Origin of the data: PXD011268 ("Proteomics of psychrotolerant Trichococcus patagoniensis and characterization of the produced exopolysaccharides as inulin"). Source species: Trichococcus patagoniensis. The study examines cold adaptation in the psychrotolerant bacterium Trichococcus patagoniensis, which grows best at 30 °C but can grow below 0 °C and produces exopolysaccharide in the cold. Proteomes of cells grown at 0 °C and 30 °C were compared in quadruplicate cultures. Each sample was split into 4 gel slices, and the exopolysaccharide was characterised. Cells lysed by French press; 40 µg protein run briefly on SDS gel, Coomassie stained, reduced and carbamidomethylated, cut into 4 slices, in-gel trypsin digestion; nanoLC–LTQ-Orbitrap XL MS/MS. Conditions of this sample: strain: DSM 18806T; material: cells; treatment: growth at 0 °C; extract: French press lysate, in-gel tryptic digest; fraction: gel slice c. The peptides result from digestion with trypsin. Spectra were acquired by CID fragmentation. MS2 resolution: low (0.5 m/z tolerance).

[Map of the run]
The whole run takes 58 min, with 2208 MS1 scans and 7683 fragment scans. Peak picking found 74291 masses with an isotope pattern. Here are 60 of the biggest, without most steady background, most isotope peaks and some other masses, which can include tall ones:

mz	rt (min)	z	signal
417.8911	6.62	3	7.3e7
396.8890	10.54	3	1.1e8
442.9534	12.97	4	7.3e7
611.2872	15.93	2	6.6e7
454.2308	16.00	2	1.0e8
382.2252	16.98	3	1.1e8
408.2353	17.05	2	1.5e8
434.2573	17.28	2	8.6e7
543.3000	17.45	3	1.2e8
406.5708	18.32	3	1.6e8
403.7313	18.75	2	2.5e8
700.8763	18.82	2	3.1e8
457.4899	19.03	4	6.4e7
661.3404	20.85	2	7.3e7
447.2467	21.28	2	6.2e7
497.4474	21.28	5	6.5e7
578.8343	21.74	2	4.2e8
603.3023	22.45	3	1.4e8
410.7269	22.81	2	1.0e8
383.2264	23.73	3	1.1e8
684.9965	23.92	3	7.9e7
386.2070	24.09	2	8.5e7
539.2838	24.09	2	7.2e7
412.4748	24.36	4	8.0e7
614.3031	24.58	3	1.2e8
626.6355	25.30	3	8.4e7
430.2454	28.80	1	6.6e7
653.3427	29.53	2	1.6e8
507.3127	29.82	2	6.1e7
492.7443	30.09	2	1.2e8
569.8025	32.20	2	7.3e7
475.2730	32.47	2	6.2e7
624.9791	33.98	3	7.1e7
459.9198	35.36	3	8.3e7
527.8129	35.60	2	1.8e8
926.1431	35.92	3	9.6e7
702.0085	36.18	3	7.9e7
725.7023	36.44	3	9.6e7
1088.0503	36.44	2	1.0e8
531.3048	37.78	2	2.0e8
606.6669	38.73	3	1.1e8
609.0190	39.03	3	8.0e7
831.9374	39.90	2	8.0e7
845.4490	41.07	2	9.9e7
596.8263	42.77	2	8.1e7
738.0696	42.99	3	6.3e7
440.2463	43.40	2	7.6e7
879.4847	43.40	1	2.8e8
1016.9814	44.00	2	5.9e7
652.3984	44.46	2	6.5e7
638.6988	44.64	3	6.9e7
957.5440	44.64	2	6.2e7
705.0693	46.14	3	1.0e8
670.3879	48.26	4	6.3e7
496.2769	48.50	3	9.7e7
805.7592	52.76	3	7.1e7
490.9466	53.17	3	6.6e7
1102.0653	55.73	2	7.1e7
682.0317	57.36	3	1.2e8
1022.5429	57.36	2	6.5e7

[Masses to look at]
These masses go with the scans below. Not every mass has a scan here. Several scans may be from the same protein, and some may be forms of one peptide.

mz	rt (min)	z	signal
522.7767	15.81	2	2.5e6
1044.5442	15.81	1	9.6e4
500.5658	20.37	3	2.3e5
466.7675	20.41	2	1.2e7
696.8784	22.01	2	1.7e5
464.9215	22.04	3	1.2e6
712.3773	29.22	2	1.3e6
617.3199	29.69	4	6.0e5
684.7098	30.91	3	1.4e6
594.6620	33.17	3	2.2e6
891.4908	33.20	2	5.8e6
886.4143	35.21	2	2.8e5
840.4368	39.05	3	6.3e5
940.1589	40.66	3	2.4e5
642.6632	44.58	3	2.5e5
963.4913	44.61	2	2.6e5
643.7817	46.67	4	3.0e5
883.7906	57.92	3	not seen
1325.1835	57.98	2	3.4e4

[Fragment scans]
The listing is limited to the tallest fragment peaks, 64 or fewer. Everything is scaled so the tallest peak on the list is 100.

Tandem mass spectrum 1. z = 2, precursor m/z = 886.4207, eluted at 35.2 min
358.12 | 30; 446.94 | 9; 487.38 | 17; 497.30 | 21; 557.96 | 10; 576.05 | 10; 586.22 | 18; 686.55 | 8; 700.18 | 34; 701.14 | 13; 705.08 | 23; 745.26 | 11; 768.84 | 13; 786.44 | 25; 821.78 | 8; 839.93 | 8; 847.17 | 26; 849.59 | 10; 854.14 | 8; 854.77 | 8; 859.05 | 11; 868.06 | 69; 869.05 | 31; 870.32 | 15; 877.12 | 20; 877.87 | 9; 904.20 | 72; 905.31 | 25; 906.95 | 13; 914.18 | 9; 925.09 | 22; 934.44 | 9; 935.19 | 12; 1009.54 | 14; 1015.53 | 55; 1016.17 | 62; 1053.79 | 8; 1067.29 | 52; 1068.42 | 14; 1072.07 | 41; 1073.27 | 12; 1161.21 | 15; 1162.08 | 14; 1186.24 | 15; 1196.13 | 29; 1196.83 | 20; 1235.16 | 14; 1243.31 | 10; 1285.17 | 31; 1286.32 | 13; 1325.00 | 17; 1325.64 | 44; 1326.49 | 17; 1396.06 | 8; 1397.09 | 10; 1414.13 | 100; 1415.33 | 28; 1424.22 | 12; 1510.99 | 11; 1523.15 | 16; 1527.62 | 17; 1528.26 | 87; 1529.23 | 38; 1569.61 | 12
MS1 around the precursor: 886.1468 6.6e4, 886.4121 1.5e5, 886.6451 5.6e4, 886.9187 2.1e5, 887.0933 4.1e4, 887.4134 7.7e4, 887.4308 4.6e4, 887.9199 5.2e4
ID: EAFVEEYGFNVENPK
P(correct): 99%
From: Queuine tRNA-ribosyltransferase (tgt, A0A2T5I7Z8)
Peak labels:
358.12	y3
446.94	b4
557.96	b5-H2O
576.05	b5
586.22	y5
700.18	y6
701.14	y6+i
705.08	b6
786.44	y13(2+)
821.78	y14(2+)
839.93	a7
847.17	y7
868.06	b7
869.05	b7+i
877.12	precursor-H2O(2+)
904.20	y8
905.31	y8+i
925.09	b8
1067.29	y9
1068.42	y9+i
1072.07	b9
1073.27	b9+i
1186.24	b10
1196.13	y10
1285.17	b11
1286.32	b11+i
1325.64	y11
1326.49	y11+i
1414.13	b12
1424.22	y12
1528.26	b13
1529.23	b13+i

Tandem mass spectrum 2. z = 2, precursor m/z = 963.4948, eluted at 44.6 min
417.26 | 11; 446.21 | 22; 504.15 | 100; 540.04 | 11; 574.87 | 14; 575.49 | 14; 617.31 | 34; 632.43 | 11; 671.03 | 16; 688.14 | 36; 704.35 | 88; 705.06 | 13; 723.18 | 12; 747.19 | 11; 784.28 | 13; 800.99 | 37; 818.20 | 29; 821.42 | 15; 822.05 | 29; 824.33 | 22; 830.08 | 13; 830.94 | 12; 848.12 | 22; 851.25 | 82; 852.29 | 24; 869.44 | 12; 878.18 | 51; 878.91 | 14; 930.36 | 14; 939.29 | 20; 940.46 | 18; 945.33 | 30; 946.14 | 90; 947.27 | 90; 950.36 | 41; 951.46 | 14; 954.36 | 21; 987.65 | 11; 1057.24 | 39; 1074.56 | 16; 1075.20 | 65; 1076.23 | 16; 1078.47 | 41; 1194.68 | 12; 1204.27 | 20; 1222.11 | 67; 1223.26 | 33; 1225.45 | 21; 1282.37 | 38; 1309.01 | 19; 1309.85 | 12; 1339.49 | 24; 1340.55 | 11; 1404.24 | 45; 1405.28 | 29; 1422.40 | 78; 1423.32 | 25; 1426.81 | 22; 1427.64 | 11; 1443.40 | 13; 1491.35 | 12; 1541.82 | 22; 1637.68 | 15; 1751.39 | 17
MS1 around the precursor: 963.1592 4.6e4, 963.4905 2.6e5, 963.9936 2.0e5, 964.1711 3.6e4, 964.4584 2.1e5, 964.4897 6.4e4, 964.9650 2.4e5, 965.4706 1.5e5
ID: GILTDSGGFQVFSLSQNR
P(correct): 99%
From: Queuine tRNA-ribosyltransferase (tgt, A0A2T5I7Z8)
Peak labels:
417.26	y3
504.15	y4
617.31	y5
704.35	y6
822.05	y15(2+)
848.12	b9
851.25	y7
852.29	y7+i
869.44	y16-H2O(2+)
878.18	y16(2+)
950.36	y8
951.46	y8+i
954.36	precursor-H2O(2+)
1075.20	b11
1076.23	b11+i
1078.47	y9
1225.45	y10
1282.37	y11
1339.49	y12
1340.55	y12+i
1422.40	b14
1423.32	b14+i
1637.68	b16

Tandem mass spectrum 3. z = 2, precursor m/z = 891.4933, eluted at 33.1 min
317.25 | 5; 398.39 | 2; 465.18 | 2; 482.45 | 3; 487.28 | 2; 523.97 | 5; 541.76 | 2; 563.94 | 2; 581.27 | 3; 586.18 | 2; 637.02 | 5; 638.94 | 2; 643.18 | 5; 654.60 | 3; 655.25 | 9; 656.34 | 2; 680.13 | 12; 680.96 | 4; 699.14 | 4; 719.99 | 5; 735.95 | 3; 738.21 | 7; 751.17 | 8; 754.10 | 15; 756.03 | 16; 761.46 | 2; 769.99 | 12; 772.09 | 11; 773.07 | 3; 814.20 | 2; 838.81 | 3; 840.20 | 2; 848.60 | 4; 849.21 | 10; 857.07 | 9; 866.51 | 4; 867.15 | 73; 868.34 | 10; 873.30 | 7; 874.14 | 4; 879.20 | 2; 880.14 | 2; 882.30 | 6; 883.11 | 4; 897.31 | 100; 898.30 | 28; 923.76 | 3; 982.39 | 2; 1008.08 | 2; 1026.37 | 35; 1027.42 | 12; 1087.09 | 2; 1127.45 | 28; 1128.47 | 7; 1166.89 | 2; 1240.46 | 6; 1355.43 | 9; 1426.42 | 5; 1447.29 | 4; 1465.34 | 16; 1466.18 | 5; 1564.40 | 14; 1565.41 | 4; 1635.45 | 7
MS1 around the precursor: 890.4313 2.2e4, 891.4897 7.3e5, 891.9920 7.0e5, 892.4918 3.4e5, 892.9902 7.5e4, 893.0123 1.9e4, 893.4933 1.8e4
ID: ELIADLTEPGQQAVVAK
P(correct): 99%
From: GTPase Obg (obg, A0A2T5IKC8)
Peak labels:
487.28	y5
523.97	b5-H2O
637.02	b6-H2O
655.25	b6
656.34	b6+i
738.21	b7-H2O
756.03	b7
769.99	y15(2+)
867.15	b8-H2O
868.34	b8-H2O+i
879.20	y9-H2O
880.14	y9-NH3
882.30	precursor-H2O(2+)
897.31	y9
898.30	y9+i
982.39	b9
1026.37	y10
1027.42	y10+i
1127.45	y11
1128.47	y11+i
1240.46	y12
1355.43	y13
1426.42	y14
1465.34	b14
1466.18	b14+i
1564.40	b15
1565.41	b15+i

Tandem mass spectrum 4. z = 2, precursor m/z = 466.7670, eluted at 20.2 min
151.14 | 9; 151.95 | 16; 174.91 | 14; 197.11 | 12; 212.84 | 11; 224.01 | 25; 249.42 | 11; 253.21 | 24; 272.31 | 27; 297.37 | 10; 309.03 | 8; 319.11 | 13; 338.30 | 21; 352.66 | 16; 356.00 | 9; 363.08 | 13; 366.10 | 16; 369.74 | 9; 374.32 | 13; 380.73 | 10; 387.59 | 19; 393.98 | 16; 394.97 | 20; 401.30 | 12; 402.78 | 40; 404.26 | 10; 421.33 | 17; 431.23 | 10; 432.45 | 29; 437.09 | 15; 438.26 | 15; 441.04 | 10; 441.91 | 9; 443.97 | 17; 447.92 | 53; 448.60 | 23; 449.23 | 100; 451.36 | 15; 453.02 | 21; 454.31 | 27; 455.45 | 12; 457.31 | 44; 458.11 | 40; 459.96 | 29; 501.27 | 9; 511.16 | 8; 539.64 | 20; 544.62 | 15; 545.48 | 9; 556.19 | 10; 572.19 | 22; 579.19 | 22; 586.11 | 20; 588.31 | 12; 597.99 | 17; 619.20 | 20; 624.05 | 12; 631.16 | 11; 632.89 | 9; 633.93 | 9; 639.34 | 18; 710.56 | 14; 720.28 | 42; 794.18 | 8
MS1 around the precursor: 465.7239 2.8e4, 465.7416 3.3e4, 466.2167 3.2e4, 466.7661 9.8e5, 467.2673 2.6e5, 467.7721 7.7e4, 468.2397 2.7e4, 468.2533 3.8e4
ID: no reliable match

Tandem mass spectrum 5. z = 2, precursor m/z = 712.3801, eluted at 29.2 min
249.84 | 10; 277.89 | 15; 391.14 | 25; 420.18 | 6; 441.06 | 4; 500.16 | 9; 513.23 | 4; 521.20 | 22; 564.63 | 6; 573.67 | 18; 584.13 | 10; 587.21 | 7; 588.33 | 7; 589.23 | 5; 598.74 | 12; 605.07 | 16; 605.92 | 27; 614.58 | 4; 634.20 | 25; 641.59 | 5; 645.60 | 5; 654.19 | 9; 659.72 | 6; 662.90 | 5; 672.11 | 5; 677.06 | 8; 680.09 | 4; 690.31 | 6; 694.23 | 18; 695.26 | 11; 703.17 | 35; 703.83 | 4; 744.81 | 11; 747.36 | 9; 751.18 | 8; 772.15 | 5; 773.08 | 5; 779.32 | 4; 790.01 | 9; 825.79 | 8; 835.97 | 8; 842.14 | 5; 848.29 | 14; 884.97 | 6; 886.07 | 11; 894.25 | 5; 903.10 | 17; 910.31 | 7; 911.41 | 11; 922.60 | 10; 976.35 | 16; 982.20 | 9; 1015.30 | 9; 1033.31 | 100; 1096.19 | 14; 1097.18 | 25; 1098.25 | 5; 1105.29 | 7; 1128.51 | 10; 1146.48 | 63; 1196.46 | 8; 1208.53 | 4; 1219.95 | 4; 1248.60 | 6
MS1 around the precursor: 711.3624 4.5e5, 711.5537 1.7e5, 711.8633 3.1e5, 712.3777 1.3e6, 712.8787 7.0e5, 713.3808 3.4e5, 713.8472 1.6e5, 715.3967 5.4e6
ID: NYIGQTLITTDGK
P(correct): 99%
From: Peptidase T (pepT, A0A2T5ILM0)
Peak labels:
249.84	a2
277.89	b2
391.14	b3
521.20	y5
573.67	y11(2+)
634.20	y6
677.06	b6
703.17	precursor-H2O(2+)
747.36	y7
772.15	b7-H2O
790.01	b7
848.29	y8
903.10	b8
976.35	y9
1015.30	y10-H2O
1033.31	y10
1105.29	b10
1128.51	y11-H2O
1146.48	y11

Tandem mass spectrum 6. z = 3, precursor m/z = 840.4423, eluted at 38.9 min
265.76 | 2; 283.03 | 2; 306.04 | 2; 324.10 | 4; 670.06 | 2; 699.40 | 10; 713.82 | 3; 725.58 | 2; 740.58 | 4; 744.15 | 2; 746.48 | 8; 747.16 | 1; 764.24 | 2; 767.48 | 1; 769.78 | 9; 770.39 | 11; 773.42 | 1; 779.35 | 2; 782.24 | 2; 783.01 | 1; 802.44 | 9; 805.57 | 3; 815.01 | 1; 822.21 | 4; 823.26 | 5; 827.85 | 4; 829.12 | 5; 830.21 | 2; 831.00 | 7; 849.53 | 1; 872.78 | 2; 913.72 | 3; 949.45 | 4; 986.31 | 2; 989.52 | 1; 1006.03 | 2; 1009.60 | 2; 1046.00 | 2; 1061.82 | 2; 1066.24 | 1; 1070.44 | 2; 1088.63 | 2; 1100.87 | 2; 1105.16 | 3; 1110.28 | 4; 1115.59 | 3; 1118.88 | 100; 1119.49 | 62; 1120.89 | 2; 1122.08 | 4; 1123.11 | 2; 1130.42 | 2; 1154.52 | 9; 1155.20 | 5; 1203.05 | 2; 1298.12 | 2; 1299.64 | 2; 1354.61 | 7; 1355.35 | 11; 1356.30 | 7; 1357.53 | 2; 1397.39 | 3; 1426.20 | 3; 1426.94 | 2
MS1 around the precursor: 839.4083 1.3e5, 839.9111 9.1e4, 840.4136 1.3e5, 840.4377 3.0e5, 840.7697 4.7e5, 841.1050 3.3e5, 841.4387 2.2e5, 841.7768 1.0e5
ID: NPAPEIAENGEPGKELELELELK
P(correct): 99%
From: GTPase Obg (obg, A0A2T5IKC8)
Peak labels:
699.40	y12(2+)
746.48	y20(3+)
770.39	y21(3+)
802.44	y22(3+)
822.21	b8
949.45	y17(2+)
1009.60	b19(2+)
1115.59	y9
1118.88	y20(2+)
1154.52	y21(2+)

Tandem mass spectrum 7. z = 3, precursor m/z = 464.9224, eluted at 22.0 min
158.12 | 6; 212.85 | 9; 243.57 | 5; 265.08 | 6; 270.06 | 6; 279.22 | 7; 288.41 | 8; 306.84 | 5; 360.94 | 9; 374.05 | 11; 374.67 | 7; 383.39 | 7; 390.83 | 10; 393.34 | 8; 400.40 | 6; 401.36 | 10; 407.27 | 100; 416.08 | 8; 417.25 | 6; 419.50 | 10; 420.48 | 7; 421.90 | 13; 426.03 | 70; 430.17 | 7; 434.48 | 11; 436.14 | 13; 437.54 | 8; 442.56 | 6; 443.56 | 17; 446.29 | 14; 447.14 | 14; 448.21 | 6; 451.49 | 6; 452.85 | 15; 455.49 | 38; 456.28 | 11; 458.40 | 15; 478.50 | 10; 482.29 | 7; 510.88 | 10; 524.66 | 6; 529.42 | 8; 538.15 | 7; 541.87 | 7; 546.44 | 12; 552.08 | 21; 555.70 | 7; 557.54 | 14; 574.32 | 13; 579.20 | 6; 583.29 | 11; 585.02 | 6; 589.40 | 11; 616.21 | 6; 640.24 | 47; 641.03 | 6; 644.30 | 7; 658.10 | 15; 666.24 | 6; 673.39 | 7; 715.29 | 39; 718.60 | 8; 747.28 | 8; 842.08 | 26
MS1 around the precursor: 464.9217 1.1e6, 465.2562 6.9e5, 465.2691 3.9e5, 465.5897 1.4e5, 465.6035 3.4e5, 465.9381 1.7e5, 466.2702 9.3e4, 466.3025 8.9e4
ID: INKELESYQLR
P(correct): 95%
From: GTPase Obg (obg, A0A2T5IKC8)
Peak labels:
158.12	y1-NH3
288.41	y2
579.20	y4
583.29	y9(2+)
640.24	y10(2+)
666.24	y5

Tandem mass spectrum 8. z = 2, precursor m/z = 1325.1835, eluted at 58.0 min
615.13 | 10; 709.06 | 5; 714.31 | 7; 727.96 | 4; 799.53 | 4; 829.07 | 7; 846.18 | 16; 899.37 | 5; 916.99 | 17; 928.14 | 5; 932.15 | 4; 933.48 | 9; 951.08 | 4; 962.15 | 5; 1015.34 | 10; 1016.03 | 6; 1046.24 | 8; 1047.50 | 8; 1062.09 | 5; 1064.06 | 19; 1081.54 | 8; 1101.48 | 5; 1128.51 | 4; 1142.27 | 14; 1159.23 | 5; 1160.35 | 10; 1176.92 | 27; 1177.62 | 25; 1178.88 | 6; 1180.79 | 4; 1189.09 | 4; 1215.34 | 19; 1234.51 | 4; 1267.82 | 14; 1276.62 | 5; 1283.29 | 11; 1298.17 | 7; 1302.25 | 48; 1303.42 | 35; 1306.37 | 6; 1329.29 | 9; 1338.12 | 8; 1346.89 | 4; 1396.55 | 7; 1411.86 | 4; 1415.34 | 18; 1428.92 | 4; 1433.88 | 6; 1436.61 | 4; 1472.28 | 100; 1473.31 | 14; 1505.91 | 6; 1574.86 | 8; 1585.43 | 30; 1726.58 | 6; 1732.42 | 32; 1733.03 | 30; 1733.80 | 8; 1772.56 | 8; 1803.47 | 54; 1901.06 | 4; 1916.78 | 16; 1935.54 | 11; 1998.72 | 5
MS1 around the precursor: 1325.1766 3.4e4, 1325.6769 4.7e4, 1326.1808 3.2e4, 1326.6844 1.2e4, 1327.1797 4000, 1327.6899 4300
ID: M[Oxidation]NQIDDIAFLGLSSLSDVVEELPK
P(correct): 99%
From: DGQHR domain-containing protein (C8U37_10871, A0A2T5IL02)
Peak labels:
615.13	y5
714.31	y6
829.07	b7-NH3
846.18	b7
916.99	b8
928.14	y8
1015.34	y9
1046.24	b9-H2O
1064.06	b9
1128.51	y10
1159.23	b10-H2O
1160.35	b10-NH3
1215.34	y11
1234.51	b11
1302.25	y12
1303.42	y12+i
1329.29	b12-H2O
1415.34	y13
1585.43	y15
1916.78	y18
1935.54	b18

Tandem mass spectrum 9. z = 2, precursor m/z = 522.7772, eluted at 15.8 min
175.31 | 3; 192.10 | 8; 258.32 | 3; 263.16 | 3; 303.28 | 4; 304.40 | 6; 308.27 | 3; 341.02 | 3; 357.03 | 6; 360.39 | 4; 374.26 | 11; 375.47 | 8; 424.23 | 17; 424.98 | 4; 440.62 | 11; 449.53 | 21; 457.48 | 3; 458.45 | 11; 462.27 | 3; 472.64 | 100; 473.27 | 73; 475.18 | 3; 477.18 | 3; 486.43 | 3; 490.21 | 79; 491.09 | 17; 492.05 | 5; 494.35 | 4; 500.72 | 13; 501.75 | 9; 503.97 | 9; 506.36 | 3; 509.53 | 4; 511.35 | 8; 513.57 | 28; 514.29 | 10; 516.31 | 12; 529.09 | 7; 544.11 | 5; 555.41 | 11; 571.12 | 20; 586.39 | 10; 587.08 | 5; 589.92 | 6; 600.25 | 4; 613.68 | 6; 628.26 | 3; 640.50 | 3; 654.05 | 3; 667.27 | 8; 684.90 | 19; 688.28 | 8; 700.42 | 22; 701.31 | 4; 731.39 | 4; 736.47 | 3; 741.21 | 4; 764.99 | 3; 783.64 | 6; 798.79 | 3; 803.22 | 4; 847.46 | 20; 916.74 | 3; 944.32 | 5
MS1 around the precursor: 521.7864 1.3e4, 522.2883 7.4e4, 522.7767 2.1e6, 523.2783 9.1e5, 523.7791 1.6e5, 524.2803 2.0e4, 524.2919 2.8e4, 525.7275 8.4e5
ID: GALDTAGVANR
P(correct): 99%
From: Small ribosomal subunit protein uS12 (rpsL, A0A2T5IPA5)
Peak labels:
175.31	y1
360.39	y3
511.35	b6-H2O
513.57	precursor-H2O(2+)
516.31	y5
586.39	b7
667.27	b8-H2O
688.28	y7

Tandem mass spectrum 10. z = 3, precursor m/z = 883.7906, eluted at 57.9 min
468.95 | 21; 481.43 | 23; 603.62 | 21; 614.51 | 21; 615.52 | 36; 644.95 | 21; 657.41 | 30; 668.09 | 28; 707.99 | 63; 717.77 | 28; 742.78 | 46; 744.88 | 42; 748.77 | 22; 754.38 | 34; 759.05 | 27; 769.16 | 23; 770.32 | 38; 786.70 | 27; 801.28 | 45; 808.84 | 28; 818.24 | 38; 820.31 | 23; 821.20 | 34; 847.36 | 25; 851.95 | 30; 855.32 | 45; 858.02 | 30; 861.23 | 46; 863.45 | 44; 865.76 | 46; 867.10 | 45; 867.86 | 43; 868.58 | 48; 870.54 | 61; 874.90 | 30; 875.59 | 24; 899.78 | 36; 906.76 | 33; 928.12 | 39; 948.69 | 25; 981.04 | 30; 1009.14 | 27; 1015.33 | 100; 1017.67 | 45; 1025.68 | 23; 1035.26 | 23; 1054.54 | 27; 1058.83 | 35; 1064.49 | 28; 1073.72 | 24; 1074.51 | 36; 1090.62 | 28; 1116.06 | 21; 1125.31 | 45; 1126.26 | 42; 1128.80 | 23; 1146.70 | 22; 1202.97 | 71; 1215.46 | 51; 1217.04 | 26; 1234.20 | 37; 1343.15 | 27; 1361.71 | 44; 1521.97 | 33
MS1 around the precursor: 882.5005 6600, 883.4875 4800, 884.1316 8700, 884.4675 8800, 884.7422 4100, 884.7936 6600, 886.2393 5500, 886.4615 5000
The same neutral mass as scan 8, in a different charge state and at about the same time. The peaks in common include that scan's b9, y8, y9 and y11.
ID: M[Oxidation]NQIDDIAFLGLSSLSDVVEELPK
P(correct): 90%
From: DGQHR domain-containing protein (C8U37_10871, A0A2T5IL02)
Peak labels:
717.77	b13(2+)
808.84	b15-H2O(2+)
861.23	b16(2+)
867.10	y16(2+)
928.12	y8
1015.33	y9
1017.67	b19(2+)
1064.49	b9
1074.51	y20(2+)
1146.70	b21(2+)
1215.46	y11

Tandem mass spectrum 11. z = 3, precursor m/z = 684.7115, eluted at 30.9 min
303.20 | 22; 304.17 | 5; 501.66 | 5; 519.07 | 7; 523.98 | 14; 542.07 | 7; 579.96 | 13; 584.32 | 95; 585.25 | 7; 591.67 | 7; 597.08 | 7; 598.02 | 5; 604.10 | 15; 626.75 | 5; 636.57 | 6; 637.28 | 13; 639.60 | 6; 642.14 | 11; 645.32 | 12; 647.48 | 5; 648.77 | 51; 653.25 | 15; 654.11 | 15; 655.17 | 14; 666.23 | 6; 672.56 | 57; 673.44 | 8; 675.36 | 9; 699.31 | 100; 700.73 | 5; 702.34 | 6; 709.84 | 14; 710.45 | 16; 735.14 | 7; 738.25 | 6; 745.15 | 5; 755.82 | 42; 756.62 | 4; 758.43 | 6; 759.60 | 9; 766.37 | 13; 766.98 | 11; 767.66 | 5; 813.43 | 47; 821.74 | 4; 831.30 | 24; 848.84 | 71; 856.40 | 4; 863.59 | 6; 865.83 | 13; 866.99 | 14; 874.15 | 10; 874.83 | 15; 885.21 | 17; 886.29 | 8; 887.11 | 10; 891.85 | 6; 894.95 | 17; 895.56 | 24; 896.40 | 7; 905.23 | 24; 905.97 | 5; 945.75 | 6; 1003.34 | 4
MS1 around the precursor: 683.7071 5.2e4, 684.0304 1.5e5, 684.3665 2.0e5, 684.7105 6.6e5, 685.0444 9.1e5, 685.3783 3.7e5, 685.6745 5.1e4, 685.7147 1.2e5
ID: ELIADLTEPGQQAVVAKGGR
P(correct): 90%
From: GTPase Obg (obg, A0A2T5IKC8)
Peak labels:
542.07	b5
584.32	y12(2+) or b11(2+)
604.10	y18(3+)
637.28	b6-H2O
648.77	y13(2+)
699.31	y14(2+)
738.25	b7-H2O
755.82	y15(2+)
813.43	y16(2+)
848.84	y17(2+)
885.21	b8 or y9
905.23	y18(2+)

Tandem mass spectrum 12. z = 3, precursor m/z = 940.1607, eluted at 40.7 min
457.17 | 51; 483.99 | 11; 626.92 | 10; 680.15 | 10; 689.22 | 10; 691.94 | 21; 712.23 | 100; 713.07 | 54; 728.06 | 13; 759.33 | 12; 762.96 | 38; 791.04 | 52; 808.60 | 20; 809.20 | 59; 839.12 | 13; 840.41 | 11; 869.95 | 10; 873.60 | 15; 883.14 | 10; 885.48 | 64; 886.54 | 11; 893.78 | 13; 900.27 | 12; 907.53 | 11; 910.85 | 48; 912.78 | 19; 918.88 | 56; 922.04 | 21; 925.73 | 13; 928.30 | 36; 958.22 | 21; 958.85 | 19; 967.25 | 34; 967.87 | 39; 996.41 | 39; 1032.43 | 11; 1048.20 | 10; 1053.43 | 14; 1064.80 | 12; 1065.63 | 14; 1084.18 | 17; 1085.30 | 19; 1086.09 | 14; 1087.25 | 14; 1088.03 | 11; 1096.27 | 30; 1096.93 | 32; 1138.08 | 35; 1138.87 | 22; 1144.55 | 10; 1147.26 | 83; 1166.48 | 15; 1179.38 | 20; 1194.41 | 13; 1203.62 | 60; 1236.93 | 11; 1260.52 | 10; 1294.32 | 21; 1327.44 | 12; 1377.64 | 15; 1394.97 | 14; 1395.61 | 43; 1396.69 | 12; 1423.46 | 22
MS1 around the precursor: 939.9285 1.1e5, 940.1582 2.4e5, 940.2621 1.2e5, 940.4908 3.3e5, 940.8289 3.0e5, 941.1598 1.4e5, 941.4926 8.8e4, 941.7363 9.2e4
ID: LGEIITPHGTFQTPM[Oxidation]FM[Oxidation]PVGTLATVK
P(correct): 99%
From: Queuine tRNA-ribosyltransferase (tgt, A0A2T5I7Z8)
Peak labels:
689.22	y7 or b13-H2O(2+)
712.23	y13(2+)
762.96	y14(2+)
885.48	y9
886.54	y9+i
893.78	b16(2+)
900.27	y16(2+) or b9-H2O
967.87	b17(2+)
1032.43	y10
1048.20	y19(2+)
1065.63	b19(2+)
1096.93	y20(2+)
1144.55	b21(2+)
1147.26	y21(2+)
1166.48	b11
1179.38	y11
1203.62	y22(2+)
1236.93	b23(2+)
1260.52	y23(2+)
1377.64	b13-H2O
1395.61	b13
1396.69	b13+i
1423.46	y13

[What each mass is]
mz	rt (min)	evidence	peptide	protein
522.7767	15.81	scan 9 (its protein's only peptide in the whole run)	GALDTAGVANR	rpsL (rests on one peptide)
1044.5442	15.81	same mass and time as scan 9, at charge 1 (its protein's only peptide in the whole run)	GALDTAGVANR	rpsL (rests on one peptide)
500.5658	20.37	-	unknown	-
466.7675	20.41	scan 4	unknown	-
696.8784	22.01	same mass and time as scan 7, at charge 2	INKELESYQLR	obg
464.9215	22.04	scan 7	INKELESYQLR	obg
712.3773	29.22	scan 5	NYIGQTLITTDGK	pepT
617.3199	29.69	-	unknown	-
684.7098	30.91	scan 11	ELIADLTEPGQQAVVAKGGR	obg
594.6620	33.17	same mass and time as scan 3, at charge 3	ELIADLTEPGQQAVVAK	obg
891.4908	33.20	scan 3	ELIADLTEPGQQAVVAK	obg
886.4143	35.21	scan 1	EAFVEEYGFNVENPK	tgt
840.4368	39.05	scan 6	NPAPEIAENGEPGKELELELELK	obg
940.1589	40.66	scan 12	LGEIITPHGTFQTPM[Oxidation]FM[Oxidation]PVGTLATVK	tgt
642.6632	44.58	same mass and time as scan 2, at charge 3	GILTDSGGFQVFSLSQNR	tgt
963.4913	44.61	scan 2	GILTDSGGFQVFSLSQNR	tgt
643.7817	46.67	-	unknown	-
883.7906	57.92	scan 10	M[Oxidation]NQIDDIAFLGLSSLSDVVEELPK	DGQHR domain-containing protein (A0A2T5IL02)
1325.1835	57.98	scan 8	M[Oxidation]NQIDDIAFLGLSSLSDVVEELPK	DGQHR domain-containing protein (A0A2T5IL02)

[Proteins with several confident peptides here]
- Scans 1, 2 and 12: 3 peptides of Queuine tRNA-ribosyltransferase (tgt, A0A2T5I7Z8). These scans cover residues 32-57, 103-120 and 376-390 of its 392 residues.
- Scans 3, 6, 7 and 11: 4 peptides of GTPase Obg (obg, A0A2T5IKC8). These scans cover residues 104-123, 136-158 and 263-273 of its 435 residues.